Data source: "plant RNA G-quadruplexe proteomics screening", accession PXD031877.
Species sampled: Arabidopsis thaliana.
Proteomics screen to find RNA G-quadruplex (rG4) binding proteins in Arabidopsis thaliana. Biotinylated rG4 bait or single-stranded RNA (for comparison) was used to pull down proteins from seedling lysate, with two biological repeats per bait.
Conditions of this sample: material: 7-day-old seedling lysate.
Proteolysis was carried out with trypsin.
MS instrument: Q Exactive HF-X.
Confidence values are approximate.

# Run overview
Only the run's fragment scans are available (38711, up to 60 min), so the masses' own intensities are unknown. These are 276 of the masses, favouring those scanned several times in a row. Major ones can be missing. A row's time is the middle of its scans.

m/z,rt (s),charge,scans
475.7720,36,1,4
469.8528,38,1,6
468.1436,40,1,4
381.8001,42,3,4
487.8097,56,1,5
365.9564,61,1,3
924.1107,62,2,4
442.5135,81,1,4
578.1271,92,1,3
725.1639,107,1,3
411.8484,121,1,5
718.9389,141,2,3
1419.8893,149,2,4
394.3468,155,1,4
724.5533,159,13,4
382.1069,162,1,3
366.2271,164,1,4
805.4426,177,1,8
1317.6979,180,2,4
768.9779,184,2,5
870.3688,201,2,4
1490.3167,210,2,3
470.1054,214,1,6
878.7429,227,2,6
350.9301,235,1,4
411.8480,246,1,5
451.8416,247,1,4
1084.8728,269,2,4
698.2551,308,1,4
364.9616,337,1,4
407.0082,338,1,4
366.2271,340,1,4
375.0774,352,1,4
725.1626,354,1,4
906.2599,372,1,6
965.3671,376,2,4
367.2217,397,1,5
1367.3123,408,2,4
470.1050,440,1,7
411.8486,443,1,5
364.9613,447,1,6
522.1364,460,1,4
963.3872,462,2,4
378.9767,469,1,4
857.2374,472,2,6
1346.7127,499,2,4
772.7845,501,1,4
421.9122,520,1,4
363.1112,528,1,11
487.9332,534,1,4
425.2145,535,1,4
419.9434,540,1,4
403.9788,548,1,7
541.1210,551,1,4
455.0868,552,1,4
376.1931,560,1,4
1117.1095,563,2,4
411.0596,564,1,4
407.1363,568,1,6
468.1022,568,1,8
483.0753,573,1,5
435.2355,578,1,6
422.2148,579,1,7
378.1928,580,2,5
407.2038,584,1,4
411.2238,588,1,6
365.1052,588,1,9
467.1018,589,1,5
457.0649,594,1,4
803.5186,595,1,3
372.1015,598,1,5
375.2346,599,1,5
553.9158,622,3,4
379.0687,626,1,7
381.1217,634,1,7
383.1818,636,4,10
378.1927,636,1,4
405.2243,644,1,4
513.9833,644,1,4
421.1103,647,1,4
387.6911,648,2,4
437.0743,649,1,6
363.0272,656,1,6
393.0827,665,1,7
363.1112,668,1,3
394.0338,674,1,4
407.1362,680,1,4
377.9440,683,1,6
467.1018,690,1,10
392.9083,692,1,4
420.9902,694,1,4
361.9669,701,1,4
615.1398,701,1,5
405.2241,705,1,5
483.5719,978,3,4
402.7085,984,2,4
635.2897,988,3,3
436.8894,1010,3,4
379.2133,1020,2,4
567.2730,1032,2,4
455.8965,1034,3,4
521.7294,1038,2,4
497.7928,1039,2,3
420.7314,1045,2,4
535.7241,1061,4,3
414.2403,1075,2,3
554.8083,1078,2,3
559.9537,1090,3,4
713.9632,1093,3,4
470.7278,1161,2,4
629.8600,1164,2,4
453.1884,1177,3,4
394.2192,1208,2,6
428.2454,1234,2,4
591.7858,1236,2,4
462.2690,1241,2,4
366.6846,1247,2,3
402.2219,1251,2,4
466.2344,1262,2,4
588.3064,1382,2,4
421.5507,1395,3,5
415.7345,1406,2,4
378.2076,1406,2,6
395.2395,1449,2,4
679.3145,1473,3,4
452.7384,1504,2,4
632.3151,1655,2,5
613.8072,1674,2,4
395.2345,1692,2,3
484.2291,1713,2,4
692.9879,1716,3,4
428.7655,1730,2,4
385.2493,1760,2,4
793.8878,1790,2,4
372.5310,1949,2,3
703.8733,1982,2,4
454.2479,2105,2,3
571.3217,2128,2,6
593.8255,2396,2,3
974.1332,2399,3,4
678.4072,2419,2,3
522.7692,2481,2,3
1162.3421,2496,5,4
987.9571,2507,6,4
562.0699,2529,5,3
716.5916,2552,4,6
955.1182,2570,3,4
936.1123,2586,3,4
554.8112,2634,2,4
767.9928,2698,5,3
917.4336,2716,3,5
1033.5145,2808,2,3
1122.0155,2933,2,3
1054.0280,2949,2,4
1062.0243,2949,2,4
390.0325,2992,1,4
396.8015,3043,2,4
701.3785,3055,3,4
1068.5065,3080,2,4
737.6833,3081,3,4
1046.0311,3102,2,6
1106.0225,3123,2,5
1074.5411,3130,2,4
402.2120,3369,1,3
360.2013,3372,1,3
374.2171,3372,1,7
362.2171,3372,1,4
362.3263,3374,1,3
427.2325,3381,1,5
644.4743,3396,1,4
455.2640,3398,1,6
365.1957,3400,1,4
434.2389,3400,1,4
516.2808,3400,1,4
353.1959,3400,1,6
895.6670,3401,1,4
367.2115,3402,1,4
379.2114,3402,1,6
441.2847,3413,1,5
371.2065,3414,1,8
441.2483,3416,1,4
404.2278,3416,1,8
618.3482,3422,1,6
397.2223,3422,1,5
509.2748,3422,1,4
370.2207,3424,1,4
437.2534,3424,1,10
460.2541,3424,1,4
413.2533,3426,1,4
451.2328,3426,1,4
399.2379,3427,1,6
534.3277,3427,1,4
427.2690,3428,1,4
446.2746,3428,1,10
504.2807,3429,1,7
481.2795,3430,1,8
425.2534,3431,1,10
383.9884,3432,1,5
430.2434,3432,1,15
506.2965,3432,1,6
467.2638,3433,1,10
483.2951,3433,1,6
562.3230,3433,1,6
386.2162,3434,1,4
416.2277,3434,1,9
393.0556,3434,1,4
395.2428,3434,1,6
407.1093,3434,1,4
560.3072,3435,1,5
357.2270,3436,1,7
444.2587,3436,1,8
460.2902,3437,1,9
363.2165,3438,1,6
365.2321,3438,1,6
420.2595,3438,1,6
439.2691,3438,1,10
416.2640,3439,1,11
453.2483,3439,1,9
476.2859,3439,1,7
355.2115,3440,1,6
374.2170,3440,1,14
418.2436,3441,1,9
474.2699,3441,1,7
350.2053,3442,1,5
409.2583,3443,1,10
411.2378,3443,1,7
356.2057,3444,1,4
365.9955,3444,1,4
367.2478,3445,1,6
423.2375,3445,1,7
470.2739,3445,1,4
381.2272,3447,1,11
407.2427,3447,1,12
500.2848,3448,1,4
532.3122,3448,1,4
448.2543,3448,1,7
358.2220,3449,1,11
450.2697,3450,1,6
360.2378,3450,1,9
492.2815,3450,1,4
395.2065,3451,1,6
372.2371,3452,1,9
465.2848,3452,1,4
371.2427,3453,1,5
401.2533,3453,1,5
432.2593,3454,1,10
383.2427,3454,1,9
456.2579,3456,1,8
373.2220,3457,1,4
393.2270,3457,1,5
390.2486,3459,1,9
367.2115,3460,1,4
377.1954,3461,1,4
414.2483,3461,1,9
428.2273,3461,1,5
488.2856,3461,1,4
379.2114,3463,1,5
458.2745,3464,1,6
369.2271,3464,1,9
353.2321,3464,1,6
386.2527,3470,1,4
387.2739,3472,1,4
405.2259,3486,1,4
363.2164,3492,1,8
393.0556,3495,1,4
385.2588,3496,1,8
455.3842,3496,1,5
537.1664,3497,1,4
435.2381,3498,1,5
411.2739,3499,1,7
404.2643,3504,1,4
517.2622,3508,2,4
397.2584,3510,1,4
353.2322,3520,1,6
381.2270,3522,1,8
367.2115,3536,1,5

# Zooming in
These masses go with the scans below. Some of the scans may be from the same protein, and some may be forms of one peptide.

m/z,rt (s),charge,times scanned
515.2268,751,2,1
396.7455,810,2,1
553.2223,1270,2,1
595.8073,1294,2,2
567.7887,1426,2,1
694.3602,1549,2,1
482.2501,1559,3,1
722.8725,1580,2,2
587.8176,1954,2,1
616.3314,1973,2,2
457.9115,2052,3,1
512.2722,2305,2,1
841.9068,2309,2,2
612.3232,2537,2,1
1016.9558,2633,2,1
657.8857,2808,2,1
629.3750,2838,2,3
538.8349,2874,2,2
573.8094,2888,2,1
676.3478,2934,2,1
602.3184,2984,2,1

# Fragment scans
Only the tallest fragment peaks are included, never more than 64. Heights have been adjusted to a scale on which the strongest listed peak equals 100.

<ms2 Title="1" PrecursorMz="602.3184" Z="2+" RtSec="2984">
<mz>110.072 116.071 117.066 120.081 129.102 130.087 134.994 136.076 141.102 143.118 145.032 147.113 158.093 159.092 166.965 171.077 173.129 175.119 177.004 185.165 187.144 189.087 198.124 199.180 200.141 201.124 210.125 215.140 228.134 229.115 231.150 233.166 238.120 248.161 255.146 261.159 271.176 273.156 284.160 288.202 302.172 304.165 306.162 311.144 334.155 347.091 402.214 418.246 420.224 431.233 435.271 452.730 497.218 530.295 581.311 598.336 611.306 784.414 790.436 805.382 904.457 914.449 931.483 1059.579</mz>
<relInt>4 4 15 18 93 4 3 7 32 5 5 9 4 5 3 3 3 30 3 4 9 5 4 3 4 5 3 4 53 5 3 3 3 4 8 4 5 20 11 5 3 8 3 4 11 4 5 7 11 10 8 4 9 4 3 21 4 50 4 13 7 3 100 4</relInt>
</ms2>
Peak labels: 175.119 y1 +R, 288.202 y2 +L, 435.271 y3 +F, 598.336 y4 +Y, 784.414 y5 +W, 931.483 y6 +F, 1059.579 y7 +K, 530.295 y7^2+, 273.156 b2 +[Carbamidomethyl]-SK, 420.224 b3 +F, 158.093 y1-NH3, 271.176 y2-NH3, 418.246 y3-NH3, 581.311 y4-NH3, 914.449 y6-NH3, 255.146 b2-H2O, 402.214 b3-H2O, 117.066 a1, 233.166 internal-FL-CO, 261.159 internal-FL, 306.162 internal-FW-CO, 334.155 internal-FW, 497.218 internal-FWY, 120.081 imm(F), 136.076 imm(Y), 159.092 imm(W)
What it could be:
1. [Carbamidomethyl]-SKFWYFLR, high, 90%
Source protein: Large ribosomal subunit protein eL20y (RPL18AB, P51418)

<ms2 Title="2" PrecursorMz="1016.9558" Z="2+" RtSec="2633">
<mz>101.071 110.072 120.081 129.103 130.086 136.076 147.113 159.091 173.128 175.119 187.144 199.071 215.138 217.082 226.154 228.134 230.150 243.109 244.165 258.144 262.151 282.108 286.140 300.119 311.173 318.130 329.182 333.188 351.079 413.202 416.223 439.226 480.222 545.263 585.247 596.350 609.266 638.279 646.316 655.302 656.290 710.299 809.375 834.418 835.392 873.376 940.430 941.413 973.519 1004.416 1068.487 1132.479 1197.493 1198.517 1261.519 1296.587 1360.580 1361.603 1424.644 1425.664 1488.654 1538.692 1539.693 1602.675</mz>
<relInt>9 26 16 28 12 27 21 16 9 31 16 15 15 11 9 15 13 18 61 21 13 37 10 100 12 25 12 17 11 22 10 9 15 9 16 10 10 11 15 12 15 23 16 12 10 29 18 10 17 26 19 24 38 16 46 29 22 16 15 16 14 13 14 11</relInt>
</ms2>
Peak labels: 175.119 y1 +R, 262.151 y2 +S, 333.188 y3 +A, 480.222 y4 +M[Oxidation], 609.266 y5 +E, 873.376 y7 +YT, 1004.416 y8 +M, 1132.479 y9 +Q, 1261.519 y10 +E, 1360.580 y11 +V, 1488.654 y13 +GA, 1602.675 y14 +N, 217.082 b2 +DT, 318.130 b3 +T, 545.263 b5 +LN, 1424.644 b13, 416.223 y4-CH4SO, 646.316 y6-CH4SO, 809.375 y7-CH4SO, 1296.587 y11-CH4SO, 1538.692 y14-CH4SO, 199.071 b2-H2O, 300.119 b3-H2O, 413.202 b4-H2O, 585.247 b6-NH3, 655.302 b7-H2O, 656.290 b7-NH3, 187.144 internal-TL-CO, 215.138 internal-TL, 228.134 internal-LN, 243.109 internal-NGA, 311.173 internal-TLN-H2O, 329.182 internal-TLN, 101.071 imm(Q), 136.076 imm(Y), 1539.693 y14-CH4SO isotope
What it could be:
1. DTTLNGAVEQMYTEM[Oxidation]ASR, very high, 99%
Source protein: Large ribosomal subunit protein eL20y (RPL18AB, P51418) (or a close relative)

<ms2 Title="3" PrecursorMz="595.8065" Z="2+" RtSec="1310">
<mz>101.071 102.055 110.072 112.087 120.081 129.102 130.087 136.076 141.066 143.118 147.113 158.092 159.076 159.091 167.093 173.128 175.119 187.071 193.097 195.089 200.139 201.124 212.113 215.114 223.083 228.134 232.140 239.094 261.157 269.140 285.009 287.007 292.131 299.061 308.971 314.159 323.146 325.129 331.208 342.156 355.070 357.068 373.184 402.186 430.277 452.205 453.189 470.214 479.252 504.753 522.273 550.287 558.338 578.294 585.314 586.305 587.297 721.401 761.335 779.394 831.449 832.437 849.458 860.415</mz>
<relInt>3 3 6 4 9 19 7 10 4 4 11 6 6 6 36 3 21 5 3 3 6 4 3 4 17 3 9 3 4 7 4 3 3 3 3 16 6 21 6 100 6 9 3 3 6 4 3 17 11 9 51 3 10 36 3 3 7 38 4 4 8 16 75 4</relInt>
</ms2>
Peak labels: 175.119 y1 +R, 232.140 y2 +G, 331.208 y3 +V, 430.277 y4 +V, 558.338 y5 +Q, 721.401 y6 +Y, 849.458 y7 +Q, 522.273 y8^2+ +H[Carbamidomethyl], 342.156 b2 +FH[Carbamidomethyl], 470.214 b3 +Q, 761.335 b5 +YQ, 158.092 y1-NH3, 215.114 y2-NH3, 832.437 y7-NH3, 452.205 b3-H2O, 453.189 b3-NH3, 314.159 a2, 587.297 precursor-NH3^2+, 200.139 internal-QV-CO, 228.134 internal-QV, 292.131 internal-QY, 323.146 internal-H[Carbamidomethyl]Q, 101.071 imm(Q), 110.072 imm(H), 112.087 imm(R-NH3), 120.081 imm(F), 136.076 imm(Y)
What it could be:
1. FH[Carbamidomethyl]QYQVVGR, moderate, 75%
2. none of these, very low, 25%
Source protein: Large ribosomal subunit protein eL20y (RPL18AB, P51418) (or a close relative), if the peptide is right

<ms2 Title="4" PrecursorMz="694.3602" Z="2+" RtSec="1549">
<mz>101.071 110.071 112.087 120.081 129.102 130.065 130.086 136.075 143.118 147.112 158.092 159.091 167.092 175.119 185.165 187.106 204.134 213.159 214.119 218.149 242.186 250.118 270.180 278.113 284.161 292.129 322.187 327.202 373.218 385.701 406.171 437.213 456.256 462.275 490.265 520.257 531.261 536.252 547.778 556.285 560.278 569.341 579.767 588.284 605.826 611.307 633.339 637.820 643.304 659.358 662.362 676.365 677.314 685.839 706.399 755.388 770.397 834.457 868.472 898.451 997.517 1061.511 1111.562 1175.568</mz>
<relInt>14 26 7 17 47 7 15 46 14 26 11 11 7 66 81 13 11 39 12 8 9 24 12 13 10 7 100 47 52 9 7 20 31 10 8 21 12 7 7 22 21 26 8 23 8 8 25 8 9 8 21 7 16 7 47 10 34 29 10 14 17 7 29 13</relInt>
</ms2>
Peak labels: 175.119 y1 +R, 373.218 y3 +PT, 520.257 y4 +M[Oxidation], 633.339 y5 +L, 770.397 y6 +H, 385.701 y6^2+, 898.451 y7 +Q, 1061.511 y8 +Y, 531.261 y8^2+, 1175.568 y9 +N, 588.284 y9^2+, 637.820 y10^2+ +V, 213.159 b2 +LV, 327.202 b3 +N, 490.265 b4 +Y, 755.388 b6 +QH, 868.472 b7 +L, 158.092 y1-NH3, 456.256 y4-CH4SO, 569.341 y5-CH4SO, 706.399 y6-CH4SO, 834.457 y7-CH4SO, 997.517 y8-CH4SO, 1111.562 y9-CH4SO, 556.285 y9-CH4SO^2+, 579.767 y9-NH3^2+, 547.778 b9-H2O^2+, 185.165 a2, 662.362 precursor-CH4SO^2+, 685.839 precursor-NH3^2+, 214.119 internal-VN, 250.118 internal-NY-CO, 278.113 internal-NY, 292.129 internal-YQ, 406.171 internal-NYQ, 101.071 imm(Q), 110.071 imm(H), 112.087 imm(R-NH3), 136.075 imm(Y)
What it could be:
1. LVNYQHLM[Oxidation]PTR, very high, 99%
Source protein: Large ribosomal subunit protein eL27x (RPL27C, P51419) (or a close relative)

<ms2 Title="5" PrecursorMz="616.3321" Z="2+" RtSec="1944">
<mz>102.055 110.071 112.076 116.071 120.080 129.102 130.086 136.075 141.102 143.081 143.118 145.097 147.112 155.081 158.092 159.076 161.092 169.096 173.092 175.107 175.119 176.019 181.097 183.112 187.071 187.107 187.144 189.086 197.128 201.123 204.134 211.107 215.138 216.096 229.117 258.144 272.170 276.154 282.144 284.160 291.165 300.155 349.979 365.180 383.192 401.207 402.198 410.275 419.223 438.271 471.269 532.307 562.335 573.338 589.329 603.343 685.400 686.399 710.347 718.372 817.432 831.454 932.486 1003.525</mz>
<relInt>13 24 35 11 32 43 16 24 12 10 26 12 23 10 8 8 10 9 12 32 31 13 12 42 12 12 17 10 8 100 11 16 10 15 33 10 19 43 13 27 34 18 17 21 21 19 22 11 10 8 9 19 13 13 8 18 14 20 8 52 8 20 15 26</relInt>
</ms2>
Peak labels: -
What it could be: no confident match

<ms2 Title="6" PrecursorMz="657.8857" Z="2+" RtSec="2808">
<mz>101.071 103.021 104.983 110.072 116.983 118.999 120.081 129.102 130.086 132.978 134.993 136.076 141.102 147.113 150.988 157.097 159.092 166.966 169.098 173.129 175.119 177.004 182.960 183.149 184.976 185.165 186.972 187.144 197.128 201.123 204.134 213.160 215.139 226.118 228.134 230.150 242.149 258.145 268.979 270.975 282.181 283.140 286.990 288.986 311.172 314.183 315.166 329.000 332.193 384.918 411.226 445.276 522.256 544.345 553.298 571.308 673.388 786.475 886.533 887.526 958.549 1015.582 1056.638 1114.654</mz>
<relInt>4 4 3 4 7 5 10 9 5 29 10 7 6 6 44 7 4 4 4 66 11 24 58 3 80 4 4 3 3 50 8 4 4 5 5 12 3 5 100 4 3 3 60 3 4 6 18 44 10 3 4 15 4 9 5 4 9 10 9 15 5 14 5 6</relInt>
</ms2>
Peak labels: -
What it could be: no confident match

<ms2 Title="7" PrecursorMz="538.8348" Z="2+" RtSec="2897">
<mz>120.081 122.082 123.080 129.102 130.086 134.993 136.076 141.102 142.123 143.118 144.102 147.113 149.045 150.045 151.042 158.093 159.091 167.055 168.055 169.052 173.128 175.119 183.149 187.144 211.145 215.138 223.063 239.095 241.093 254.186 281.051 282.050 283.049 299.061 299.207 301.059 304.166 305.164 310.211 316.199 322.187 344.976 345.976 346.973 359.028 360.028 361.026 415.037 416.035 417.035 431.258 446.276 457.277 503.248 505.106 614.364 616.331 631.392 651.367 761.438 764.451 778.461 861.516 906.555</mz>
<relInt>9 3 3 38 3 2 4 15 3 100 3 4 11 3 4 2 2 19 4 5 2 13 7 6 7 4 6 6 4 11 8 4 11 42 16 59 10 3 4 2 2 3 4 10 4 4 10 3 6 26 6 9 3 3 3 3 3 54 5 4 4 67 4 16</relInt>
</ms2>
Peak labels: 175.119 y1 +R, 322.187 y2 +F, 631.392 y5 +PLV, 316.199 y5^2+, 778.461 y6 +F, 906.555 y7 +K, 299.207 b2 +[Carbamidomethyl]-IK, 446.276 b3 +F, 158.093 y1-NH3, 614.364 y5-NH3, 761.438 y6-NH3, 143.118 a1, 183.149 internal-PL-CO, 211.145 internal-PL, 310.211 internal-PLV, 457.277 internal-FPLV, 120.081 imm(F)
What it could be:
1. [Carbamidomethyl]-IKFPLVFR, high, 85%
2. none of these, very low, 15%
Source protein: Large ribosomal subunit protein eL20y (RPL18AB, P51418) (or a close relative)

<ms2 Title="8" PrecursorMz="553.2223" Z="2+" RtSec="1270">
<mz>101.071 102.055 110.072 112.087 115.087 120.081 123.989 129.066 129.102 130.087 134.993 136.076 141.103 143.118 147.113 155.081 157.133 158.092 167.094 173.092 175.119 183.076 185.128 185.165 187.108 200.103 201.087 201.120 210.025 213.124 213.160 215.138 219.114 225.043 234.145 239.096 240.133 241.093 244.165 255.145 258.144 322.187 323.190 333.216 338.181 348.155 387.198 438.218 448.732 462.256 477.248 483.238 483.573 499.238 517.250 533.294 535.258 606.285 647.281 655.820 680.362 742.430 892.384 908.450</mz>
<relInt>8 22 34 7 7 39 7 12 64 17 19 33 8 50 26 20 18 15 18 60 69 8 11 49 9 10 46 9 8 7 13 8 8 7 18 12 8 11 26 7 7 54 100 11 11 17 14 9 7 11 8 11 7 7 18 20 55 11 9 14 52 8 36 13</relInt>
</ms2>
Peak labels: -
What it could be: no reliable match

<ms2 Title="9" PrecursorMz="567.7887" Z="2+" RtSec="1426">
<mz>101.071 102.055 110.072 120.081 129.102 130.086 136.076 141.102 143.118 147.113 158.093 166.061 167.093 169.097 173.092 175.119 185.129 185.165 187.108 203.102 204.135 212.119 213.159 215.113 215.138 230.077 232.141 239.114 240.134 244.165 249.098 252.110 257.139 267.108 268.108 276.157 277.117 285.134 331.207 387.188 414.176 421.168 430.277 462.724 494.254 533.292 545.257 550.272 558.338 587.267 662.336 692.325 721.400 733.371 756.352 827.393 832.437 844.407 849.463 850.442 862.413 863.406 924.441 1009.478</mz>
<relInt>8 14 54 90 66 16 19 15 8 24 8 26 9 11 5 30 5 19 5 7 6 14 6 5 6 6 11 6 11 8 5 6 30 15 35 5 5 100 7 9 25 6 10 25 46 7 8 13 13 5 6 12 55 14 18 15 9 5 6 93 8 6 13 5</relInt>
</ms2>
Peak labels: 175.119 y1 +R, 232.141 y2 +G, 331.207 y3 +V, 430.277 y4 +V, 558.338 y5 +Q, 721.400 y6 +Y, 850.442 y7 +Q[Deamidated], 494.254 y8^2+ +H, 285.134 b2 +FH, 414.176 b3 +Q[Deamidated], 158.093 y1-NH3, 215.113 y2-NH3, 257.139 a2, 239.114 internal-HQ[Deamidated]-CO, 267.108 internal-HQ[Deamidated], 101.071 imm(Q), 110.072 imm(H), 120.081 imm(F), 136.076 imm(Y)
What it could be:
1. FHQ[Deamidated]YQVVGR, very high, 99%
Source protein: Large ribosomal subunit protein eL20y (RPL18AB, P51418) (or a close relative)

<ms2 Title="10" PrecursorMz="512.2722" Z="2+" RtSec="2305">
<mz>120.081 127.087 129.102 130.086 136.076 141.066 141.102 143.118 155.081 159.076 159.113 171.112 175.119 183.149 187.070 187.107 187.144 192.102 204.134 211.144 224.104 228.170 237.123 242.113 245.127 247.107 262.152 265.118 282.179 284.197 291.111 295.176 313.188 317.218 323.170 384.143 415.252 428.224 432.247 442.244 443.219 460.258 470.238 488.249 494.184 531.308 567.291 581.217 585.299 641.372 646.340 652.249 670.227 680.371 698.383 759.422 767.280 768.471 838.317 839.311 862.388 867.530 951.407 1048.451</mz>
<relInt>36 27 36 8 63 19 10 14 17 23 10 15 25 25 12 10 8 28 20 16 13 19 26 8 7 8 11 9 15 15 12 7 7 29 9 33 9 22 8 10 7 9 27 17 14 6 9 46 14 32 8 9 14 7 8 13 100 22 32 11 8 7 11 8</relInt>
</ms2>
Peak labels: -
What it could be: no confident match

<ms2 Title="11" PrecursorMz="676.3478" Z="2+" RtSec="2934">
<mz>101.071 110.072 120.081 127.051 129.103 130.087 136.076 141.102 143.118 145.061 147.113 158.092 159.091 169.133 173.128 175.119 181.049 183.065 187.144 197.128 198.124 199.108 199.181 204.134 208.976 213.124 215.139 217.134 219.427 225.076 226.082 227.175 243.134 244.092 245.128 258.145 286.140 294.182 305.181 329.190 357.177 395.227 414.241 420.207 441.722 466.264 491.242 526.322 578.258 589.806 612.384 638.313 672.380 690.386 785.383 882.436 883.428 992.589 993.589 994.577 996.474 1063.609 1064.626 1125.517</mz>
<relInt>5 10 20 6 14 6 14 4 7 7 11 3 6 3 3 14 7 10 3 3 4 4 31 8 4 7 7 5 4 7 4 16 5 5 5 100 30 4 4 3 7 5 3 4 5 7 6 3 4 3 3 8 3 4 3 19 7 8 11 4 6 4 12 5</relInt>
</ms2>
Peak labels: 147.113 y1 +K, 305.181 y3 +SA, 420.207 y4 +D, 491.242 y5 +A, 638.313 y6 +F, 785.383 y7 +F, 882.436 y8 +P, 441.722 y8^2+, 996.474 y9 +N, 1125.517 y10 +E, 227.175 b2 +LL, 129.103 y1-H2O, 130.087 y1-NH3, 199.181 a2, 357.177 internal-LEN, 578.258 internal-PFFAD, 120.081 imm(F)
What it could be:
1. LLENPFFADSAK, very high, 99%
Source protein: DExH-box ATP-dependent RNA helicase DExH6 (HVT1, F4INY4)

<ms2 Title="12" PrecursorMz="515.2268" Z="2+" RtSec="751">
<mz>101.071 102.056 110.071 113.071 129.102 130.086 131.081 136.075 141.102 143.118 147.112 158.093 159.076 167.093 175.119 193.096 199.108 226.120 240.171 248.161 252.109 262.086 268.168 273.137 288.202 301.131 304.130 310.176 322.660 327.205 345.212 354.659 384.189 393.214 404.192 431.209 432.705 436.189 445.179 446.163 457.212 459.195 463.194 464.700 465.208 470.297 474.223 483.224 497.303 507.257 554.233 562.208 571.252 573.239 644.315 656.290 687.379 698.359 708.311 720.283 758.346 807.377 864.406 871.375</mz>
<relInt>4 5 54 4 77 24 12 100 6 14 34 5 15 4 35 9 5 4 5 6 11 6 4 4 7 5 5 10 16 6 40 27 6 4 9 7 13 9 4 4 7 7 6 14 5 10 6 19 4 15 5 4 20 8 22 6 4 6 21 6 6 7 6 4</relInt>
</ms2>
Peak labels: 147.112 y1 +K, 310.176 y2 +Y, 457.212 y3 +M[Oxidation], 571.252 y4 +N, 708.311 y5 +H, 354.659 y5^2+, 871.375 y6 +Y, 436.189 y6^2+, 464.700 y7^2+ +G, 159.076 b2 +TG, 459.195 b4 +YH, 573.239 b5 +N, 720.283 b6 +M[Oxidation], 129.102 y1-H2O, 130.086 y1-NH3, 393.214 y3-CH4SO, 507.257 y4-CH4SO, 554.233 y4-NH3, 644.315 y5-CH4SO, 322.660 y5-CH4SO^2+, 807.377 y6-CH4SO, 404.192 y6-CH4SO^2+, 432.705 y7-CH4SO^2+, 304.130 b3-H2O, 131.081 a2, 483.224 precursor-CH4SO^2+, 252.109 internal-HN, 262.086 internal-NM[Oxidation], 301.131 internal-YH, 562.208 internal-YHNM[Oxidation], 110.071 imm(H), 136.075 imm(Y)
What it could be:
1. TGYHNM[Oxidation]YK, very high, 99%
Source protein: Large ribosomal subunit protein eL20y (RPL18AB, P51418) (or a close relative)

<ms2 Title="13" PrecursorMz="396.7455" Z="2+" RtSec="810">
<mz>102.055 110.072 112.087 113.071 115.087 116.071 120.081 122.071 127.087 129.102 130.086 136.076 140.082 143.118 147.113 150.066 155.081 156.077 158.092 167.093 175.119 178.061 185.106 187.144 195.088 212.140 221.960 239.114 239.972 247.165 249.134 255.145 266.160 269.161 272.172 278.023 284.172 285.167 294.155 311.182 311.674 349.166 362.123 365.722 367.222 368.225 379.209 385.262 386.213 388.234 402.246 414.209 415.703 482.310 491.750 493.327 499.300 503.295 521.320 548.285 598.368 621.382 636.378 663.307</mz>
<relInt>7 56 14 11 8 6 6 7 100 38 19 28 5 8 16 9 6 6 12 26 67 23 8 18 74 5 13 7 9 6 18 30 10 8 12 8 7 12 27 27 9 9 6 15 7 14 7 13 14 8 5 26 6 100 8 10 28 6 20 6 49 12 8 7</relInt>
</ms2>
Peak labels: 175.119 y1 +R, 272.172 y2 +P, 482.310 y4 +PL, 155.081 b2 +GP, 311.182 b3 +R, 521.320 b5 +PL, 158.092 y1-NH3, 255.145 y2-NH3, 621.382 y5-NH3, 294.155 b3-NH3, 127.087 a2, 493.327 a5, 388.234 precursor-NH3^2+, 112.087 imm(R-NH3)
What it could be:
1. GPRPLPR, moderate, 70%
2. none of these, very low, 30%

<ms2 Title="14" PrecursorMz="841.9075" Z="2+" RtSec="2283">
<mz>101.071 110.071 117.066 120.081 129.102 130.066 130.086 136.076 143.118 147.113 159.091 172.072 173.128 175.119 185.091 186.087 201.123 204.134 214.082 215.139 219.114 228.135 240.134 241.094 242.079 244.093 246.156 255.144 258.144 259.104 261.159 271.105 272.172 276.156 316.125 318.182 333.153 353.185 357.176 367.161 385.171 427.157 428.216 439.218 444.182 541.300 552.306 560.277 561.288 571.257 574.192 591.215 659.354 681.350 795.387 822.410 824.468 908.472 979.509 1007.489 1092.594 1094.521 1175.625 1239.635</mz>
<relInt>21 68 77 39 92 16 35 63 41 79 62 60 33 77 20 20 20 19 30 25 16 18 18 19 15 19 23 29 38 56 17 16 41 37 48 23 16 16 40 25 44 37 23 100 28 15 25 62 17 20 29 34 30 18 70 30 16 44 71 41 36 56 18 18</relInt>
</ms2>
Peak labels: 147.113 y1 +K, 276.156 y2 +E, 439.218 y3 +Y, 552.306 y4 +I, 681.350 y5 +E, 795.387 y6 +N, 908.472 y7 +I, 979.509 y8 +A, 1092.594 y9 +L, 1239.635 y10 +M[Oxidation], 259.104 b2 +[Carbamidomethyl]-SN, 316.125 b3 +G, 444.182 b4 +Q, 591.215 b5 +M[Oxidation], 129.102 y1-H2O, 130.086 y1-NH3, 258.144 y2-H2O, 1175.625 y10-CH4SO, 241.094 b2-H2O, 242.079 b2-NH3, 427.157 b4-NH3, 574.192 b5-NH3, 117.066 a1, 172.072 internal-NG, 186.087 internal-GQ, 228.135 internal-IN, 244.093 internal-NE, 357.176 internal-INE, 428.216 internal-AINE, 101.071 imm(Q), 136.076 imm(Y)
What it could be:
1. [Carbamidomethyl]-SNGQM[Oxidation]LAINEIYEK, moderate, 65%
2. none of these, very low, 35%
Source protein: Large ribosomal subunit protein eL20y (RPL18AB, P51418), if the peptide is right

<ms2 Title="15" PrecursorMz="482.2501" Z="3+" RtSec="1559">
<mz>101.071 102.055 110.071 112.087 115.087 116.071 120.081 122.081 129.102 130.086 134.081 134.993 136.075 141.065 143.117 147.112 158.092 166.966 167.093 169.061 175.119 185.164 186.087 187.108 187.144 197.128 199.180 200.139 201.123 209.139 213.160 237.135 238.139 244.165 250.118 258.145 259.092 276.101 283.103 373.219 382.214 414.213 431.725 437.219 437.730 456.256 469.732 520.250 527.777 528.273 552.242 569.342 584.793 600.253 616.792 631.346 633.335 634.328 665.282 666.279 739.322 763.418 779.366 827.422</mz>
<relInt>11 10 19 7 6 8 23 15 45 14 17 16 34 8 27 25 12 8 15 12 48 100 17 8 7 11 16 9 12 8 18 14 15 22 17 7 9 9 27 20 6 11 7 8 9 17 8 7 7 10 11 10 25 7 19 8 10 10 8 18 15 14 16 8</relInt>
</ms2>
Compared with scan 4, this peptide measures about 57.02 Da heavier. Recurring here: scan 4's b2, y1, y3, y4 and y5. Shifted by that mass, divided by the ion's charge: scan 4's y6 to 827.422, y6^2+ to 414.213, y9^2+ to 616.792.
Peak labels: 175.119 y1 +R, 373.219 y3 +PT, 520.250 y4 +M[Oxidation], 633.335 y5 +L, 827.422 y6 +H[Carbamidomethyl], 414.213 y6^2+, 616.792 y9^2+ +NYQ, 213.160 b2 +LV, 158.092 y1-NH3, 456.256 y4-CH4SO, 569.342 y5-CH4SO, 763.418 y6-CH4SO, 382.214 y6-CH4SO^2+, 469.732 y7-NH3^2+, 584.793 y9-CH4SO^2+, 185.164 a2, 600.253 internal-NYQH[Carbamidomethyl], 101.071 imm(Q), 110.071 imm(H), 112.087 imm(R-NH3), 136.075 imm(Y)
What it could be:
1. LVNYQH[Carbamidomethyl]LM[Oxidation]PTR, high, 90%
Source protein: Large ribosomal subunit protein eL27x (RPL27C, P51419) (or a close relative)

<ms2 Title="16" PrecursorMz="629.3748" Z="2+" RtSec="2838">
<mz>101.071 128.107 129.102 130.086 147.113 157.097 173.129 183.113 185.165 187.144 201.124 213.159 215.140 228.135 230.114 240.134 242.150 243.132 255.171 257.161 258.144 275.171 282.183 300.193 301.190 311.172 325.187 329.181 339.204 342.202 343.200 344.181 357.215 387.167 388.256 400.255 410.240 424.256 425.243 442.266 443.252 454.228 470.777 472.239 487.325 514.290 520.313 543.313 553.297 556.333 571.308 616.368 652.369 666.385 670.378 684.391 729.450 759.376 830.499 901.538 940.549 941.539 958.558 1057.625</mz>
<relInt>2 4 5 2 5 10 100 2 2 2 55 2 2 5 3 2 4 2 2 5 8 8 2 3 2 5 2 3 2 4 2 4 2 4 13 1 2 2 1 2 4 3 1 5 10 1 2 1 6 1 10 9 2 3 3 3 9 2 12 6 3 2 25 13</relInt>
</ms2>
Peak labels: 147.113 y1 +K, 275.171 y2 +Q, 388.256 y3 +I, 487.325 y4 +V, 616.368 y5 +E, 729.450 y6 +L, 830.499 y7 +T, 901.538 y8 +A, 958.558 y9 +G, 1057.625 y10 +V, 201.124 b2 +SI, 300.193 b3 +V, 357.215 b4 +G, 129.102 y1-H2O, 130.086 y1-NH3, 257.161 y2-H2O, 258.144 y2-NH3, 442.266 y8-H2O^2+, 940.549 y9-H2O, 941.539 y9-NH3, 470.777 y9-H2O^2+, 520.313 y10-H2O^2+, 183.113 b2-H2O, 282.183 b3-H2O, 339.204 b4-H2O, 410.240 b5-H2O, 173.129 a2, 157.097 internal-VG, 185.165 internal-IV-CO, 187.144 internal-TL-CO, 213.159 internal-IV, 215.140 internal-TL, 228.135 internal-VGA, 230.114 internal-GAT, 242.150 internal-IQ, 243.132 internal-LE, 329.181 internal-VGAT, 342.202 internal-LEV, 343.200 internal-GATL, 344.181 internal-TLE, 443.252 internal-TLEV, 101.071 imm(Q)
What it could be:
1. SIVGATLEVIQK, very high, 99%
Source protein: Large ribosomal subunit protein eL24y (RPL24B, P38666) (or a close relative)

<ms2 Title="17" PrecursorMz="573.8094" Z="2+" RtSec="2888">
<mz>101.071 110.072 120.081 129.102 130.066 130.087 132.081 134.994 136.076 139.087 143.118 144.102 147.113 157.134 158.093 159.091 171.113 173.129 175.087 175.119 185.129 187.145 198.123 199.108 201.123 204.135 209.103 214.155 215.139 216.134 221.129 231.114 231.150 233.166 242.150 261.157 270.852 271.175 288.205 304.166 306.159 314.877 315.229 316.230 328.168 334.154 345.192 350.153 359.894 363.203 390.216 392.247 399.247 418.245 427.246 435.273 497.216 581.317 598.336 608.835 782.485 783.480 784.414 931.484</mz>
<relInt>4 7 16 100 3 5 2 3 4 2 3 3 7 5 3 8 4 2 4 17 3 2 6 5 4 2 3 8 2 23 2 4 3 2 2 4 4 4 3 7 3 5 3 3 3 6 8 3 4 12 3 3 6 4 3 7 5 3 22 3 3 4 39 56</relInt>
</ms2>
Compared with scan 1, the neutral mass is about 57.02 Da lighter. Recurring here: scan 1's y1, y2, y3, y4, y5 and y6. Shifted by that mass: scan 1's b2 to 216.134, b3 to 363.203.
Peak labels: 175.119 y1 +R, 288.205 y2 +L, 435.273 y3 +F, 598.336 y4 +Y, 784.414 y5 +W, 931.484 y6 +F, 216.134 b2 +SK, 363.203 b3 +F, 158.093 y1-NH3, 271.175 y2-NH3, 418.245 y3-NH3, 198.123 b2-H2O, 199.108 b2-NH3, 345.192 b3-H2O, 306.159 internal-FW-CO, 334.154 internal-FW, 350.153 internal-WY, 497.216 internal-FWY, 120.081 imm(F), 136.076 imm(Y), 159.091 imm(W)
What it could be:
1. SKFWYFLR, very high, 99%
Source protein: Large ribosomal subunit protein eL20y (RPL18AB, P51418)

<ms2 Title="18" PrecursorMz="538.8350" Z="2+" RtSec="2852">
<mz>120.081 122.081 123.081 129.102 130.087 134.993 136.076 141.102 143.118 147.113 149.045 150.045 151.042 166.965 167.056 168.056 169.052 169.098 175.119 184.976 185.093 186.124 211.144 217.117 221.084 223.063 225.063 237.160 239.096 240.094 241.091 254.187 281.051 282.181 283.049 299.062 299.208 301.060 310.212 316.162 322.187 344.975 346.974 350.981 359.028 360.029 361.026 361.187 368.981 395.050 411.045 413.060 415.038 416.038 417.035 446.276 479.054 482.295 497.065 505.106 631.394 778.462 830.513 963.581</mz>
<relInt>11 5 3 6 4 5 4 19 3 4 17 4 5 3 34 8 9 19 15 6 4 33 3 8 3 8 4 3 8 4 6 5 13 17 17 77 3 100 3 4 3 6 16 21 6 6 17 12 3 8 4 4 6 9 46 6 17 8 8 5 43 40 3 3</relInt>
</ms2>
Same precursor as scan 7. A modification may sit on another residue here, which would move the fragments between the two sites. Recurring here: that scan's b2, b3, y1, y2, y5 and y6.
Peak labels: 175.119 y1 +R, 322.187 y2 +F, 631.394 y5 +PLV, 778.462 y6 +F, 963.581 y7 +K[Carbamidomethyl], 482.295 y7^2+, 299.208 b2 +IK[Carbamidomethyl], 446.276 b3 +F, 282.181 b2-NH3, 120.081 imm(F)
What it could be:
1. IK[Carbamidomethyl]FPLVFR, high, 90%
Source protein: Large ribosomal subunit protein eL20y (RPL18AB, P51418) (or a close relative)

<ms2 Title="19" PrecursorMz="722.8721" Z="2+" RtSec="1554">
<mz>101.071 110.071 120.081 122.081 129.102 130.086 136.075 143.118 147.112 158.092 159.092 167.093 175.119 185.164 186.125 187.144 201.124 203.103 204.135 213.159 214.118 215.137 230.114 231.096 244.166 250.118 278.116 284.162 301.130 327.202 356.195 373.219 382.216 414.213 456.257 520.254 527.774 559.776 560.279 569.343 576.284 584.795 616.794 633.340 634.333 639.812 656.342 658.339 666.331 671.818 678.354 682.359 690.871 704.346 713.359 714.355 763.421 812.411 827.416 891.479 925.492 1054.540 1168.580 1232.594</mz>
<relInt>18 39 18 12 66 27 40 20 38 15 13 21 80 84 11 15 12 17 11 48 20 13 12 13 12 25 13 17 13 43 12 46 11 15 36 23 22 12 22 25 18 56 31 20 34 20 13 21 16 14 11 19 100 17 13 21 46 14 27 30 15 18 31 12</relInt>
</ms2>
The same neutral mass as scan 15, in a different charge state and at about the same time. Shared peaks include that scan's b2, y1, y3, y4, y5, y6, y6^2+ and y9^2+.
Peak labels: 175.119 y1 +R, 373.219 y3 +PT, 520.254 y4 +M[Oxidation], 633.340 y5 +L, 827.416 y6 +H[Carbamidomethyl], 414.213 y6^2+, 559.776 y8^2+ +YQ, 1232.594 y9 +N, 616.794 y9^2+, 666.331 y10^2+ +V, 213.159 b2 +LV, 327.202 b3 +N, 812.411 b6 +YQH[Carbamidomethyl], 925.492 b7 +L, 158.092 y1-NH3, 356.195 y3-NH3, 456.257 y4-CH4SO, 569.343 y5-CH4SO, 763.421 y6-CH4SO, 382.216 y6-CH4SO^2+, 891.479 y7-CH4SO, 1054.540 y8-CH4SO, 527.774 y8-CH4SO^2+, 1168.580 y9-CH4SO, 584.795 y9-CH4SO^2+, 634.333 y10-CH4SO^2+, 576.284 b9-H2O^2+, 185.164 a2, 690.871 precursor-CH4SO^2+, 714.355 precursor-NH3^2+, 101.071 imm(Q), 110.071 imm(H), 136.075 imm(Y)
What it could be:
1. LVNYQH[Carbamidomethyl]LM[Oxidation]PTR, high, 90%
Source protein: Large ribosomal subunit protein eL27x (RPL27C, P51419) (or a close relative)

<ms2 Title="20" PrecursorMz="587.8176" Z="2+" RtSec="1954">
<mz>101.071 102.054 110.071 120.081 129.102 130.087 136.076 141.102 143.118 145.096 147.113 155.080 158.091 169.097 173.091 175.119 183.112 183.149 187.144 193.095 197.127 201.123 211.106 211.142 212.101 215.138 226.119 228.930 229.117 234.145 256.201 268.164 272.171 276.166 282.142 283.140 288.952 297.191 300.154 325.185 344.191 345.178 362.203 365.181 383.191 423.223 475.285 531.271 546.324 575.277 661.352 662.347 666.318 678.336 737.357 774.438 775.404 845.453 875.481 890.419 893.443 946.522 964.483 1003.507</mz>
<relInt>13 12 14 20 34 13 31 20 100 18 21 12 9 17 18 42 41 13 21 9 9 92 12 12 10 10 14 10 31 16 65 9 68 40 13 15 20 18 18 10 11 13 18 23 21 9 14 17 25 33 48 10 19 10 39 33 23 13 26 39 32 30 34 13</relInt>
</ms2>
Peak labels: 147.113 y1 +K, 234.145 y2 +S, 362.203 y3 +Q, 475.285 y4 +L, 546.324 y5 +A, 661.352 y6 +D, 774.438 y7 +L, 875.481 y8 +T, 946.522 y9 +A, 229.117 b2 +EV, 300.154 b3 +A, 129.102 y1-H2O, 130.087 y1-NH3, 344.191 y3-H2O, 345.178 y3-NH3, 211.106 b2-H2O, 282.142 b3-H2O, 383.191 b4-H2O, 102.054 a1, 201.123 a2, 101.071 imm(Q)
What it could be:
1. EVATLDALQSK, very high, 99%
Source protein: Large ribosomal subunit protein eL27x (RPL27C, P51419)

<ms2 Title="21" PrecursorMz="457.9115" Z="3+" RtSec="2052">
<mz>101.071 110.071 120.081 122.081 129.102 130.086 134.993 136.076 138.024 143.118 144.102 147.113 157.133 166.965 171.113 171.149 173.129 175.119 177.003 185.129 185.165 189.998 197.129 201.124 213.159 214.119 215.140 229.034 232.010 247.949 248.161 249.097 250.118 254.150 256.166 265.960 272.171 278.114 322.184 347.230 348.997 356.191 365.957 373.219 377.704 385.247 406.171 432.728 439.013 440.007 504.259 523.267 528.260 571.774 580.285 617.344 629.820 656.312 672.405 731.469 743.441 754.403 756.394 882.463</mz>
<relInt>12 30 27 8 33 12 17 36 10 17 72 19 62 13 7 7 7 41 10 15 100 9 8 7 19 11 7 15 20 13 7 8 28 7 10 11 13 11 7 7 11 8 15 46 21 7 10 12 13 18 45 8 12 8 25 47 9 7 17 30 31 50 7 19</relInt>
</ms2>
Compared with scan 4, the neutral mass is about 15.99 Da lighter. The peaks in common include that scan's b2, y1 and y3. Moved by the same mass, divided by the ion's charge: that scan's y4 to 504.259, y5 to 617.344, y6 to 754.403, y6^2+ to 377.704, y7 to 882.463.
Peak labels: 175.119 y1 +R, 373.219 y3 +PT, 504.259 y4 +M, 617.344 y5 +L, 754.403 y6 +H, 377.704 y6^2+, 882.463 y7 +Q, 523.267 y8^2+ +Y, 580.285 y9^2+ +N, 629.820 y10^2+ +V, 213.159 b2 +LV, 356.191 y3-NH3, 432.728 y7-H2O^2+, 571.774 y9-NH3^2+, 185.165 a2, 214.119 internal-VN, 250.118 internal-NY-CO, 278.114 internal-NY, 406.171 internal-NYQ, 101.071 imm(Q), 110.071 imm(H), 136.076 imm(Y)
What it could be:
1. LVNYQHLMPTR, very high, 99%
Source protein: Large ribosomal subunit protein eL27x (RPL27C, P51419) (or a close relative)

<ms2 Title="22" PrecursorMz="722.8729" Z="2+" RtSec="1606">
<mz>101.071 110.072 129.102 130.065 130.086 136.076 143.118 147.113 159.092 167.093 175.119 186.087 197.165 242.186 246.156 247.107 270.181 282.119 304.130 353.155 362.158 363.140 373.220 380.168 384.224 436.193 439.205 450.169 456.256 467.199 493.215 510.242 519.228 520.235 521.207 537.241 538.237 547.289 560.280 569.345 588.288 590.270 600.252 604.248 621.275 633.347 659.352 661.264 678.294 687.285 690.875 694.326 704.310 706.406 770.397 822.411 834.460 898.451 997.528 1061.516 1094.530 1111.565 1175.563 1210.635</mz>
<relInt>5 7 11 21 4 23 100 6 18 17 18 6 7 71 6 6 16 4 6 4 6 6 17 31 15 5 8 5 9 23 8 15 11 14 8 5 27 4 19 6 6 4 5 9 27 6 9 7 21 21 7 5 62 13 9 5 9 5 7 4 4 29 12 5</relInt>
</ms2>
The same precursor as scan 19. A modification may sit on another residue here, which would move the fragments between the two sites. Recurring here: scan 19's y1, y3 and y5.
Peak labels: 175.119 y1 +R, 373.220 y3 +PT, 633.347 y5 +LM[Oxidation], 770.397 y6 +H, 898.451 y7 +Q, 1061.516 y8 +Y, 1175.563 y9 +N, 588.288 y9^2+, 270.181 b2 +[Carbamidomethyl]-LV, 384.224 b3 +N, 547.289 b4 +Y, 456.256 y4-CH4SO, 569.345 y5-CH4SO, 834.460 y7-CH4SO, 997.528 y8-CH4SO, 1111.565 y9-CH4SO, 1210.635 y10-CH4SO, 143.118 a1, 242.186 a2, 690.875 precursor-CH4SO^2+, 101.071 imm(Q), 110.072 imm(H), 136.076 imm(Y)
What it could be:
1. [Carbamidomethyl]-LVNYQHLM[Oxidation]PTR, moderate, 70%
2. none of these, very low, 30%
Source protein: Large ribosomal subunit protein eL27x (RPL27C, P51419) (or a close relative), if the peptide is right

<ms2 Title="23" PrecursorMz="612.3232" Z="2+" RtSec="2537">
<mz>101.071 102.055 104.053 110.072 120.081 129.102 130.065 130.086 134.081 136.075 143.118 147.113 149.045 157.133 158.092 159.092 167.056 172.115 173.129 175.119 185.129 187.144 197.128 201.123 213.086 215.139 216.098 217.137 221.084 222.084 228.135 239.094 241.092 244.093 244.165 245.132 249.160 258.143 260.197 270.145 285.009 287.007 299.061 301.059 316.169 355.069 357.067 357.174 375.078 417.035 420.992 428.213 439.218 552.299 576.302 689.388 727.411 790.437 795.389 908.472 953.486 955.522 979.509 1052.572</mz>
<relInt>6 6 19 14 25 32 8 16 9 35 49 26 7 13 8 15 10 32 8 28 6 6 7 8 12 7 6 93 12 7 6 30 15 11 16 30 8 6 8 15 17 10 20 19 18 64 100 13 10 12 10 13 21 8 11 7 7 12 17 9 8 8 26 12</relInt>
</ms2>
Peak labels: 147.113 y1 +K, 439.218 y3 +YE, 552.299 y4 +I, 795.389 y6 +NE, 908.472 y7 +I, 979.509 y8 +A, 245.132 b2 +ML, 316.169 b3 +A, 129.102 y1-H2O, 130.086 y1-NH3, 258.143 y2-H2O, 217.137 a2, 357.174 internal-INE, 428.213 internal-AINE, 102.055 imm(E), 104.053 imm(M), 136.075 imm(Y)
What it could be:
1. MLAINEIYEK, very high, 99%
Source protein: Large ribosomal subunit protein eL20y (RPL18AB, P51418)

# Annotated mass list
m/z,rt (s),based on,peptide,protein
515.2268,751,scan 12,TGYHNM[Oxidation]YK,RPL18AB (or a close relative)
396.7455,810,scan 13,GPRPLPR (uncertain),-
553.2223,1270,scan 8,unknown,-
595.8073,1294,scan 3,FH[Carbamidomethyl]QYQVVGR (uncertain),"RPL18AB (or a close relative), if the peptide is right"
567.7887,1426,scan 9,FHQ[Deamidated]YQVVGR,RPL18AB (or a close relative)
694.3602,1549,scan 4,LVNYQHLM[Oxidation]PTR,RPL27C (or a close relative)
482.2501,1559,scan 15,LVNYQH[Carbamidomethyl]LM[Oxidation]PTR,RPL27C (or a close relative)
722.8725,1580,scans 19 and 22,LVNYQH[Carbamidomethyl]LM[Oxidation]PTR,RPL27C (or a close relative)
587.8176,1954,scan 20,EVATLDALQSK,RPL27C
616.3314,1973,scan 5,unknown,-
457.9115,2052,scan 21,LVNYQHLMPTR,RPL27C (or a close relative)
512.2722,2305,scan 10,unknown,-
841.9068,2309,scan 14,[Carbamidomethyl]-SNGQM[Oxidation]LAINEIYEK (uncertain),"RPL18AB, if the peptide is right"
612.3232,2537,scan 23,MLAINEIYEK,RPL18AB
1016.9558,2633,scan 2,DTTLNGAVEQMYTEM[Oxidation]ASR,RPL18AB (or a close relative)
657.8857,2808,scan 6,unknown,-
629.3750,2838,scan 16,SIVGATLEVIQK,RPL24B (or a close relative)
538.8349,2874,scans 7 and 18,IK[Carbamidomethyl]FPLVFR,RPL18AB (or a close relative)
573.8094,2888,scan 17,SKFWYFLR,RPL18AB
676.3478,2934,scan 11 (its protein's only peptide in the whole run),LLENPFFADSAK,HVT1 (rests on one peptide)
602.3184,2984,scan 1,[Carbamidomethyl]-SKFWYFLR,RPL18AB

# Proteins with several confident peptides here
- Scans 1, 2, 7, 9, 12, 17, 18 and 23: 6 peptides of Large ribosomal subunit protein eL20y (RPL18AB, P51418). These scans cover residues 6-14, 41-48, 60-69, 87-94, 98-115 and 149-156 of its 178 residues. 4 of the peptides could also come from a close relative. Scans 3 and 14 may belong here too.
- Scans 4, 15, 19, 20 and 21: 2 peptides of Large ribosomal subunit protein eL27x (RPL27C, P51419). These scans cover residues 74-84 and 93-103 of its 135 residues. 1 of the peptides could also come from a close relative. Scan 22 may belong here too.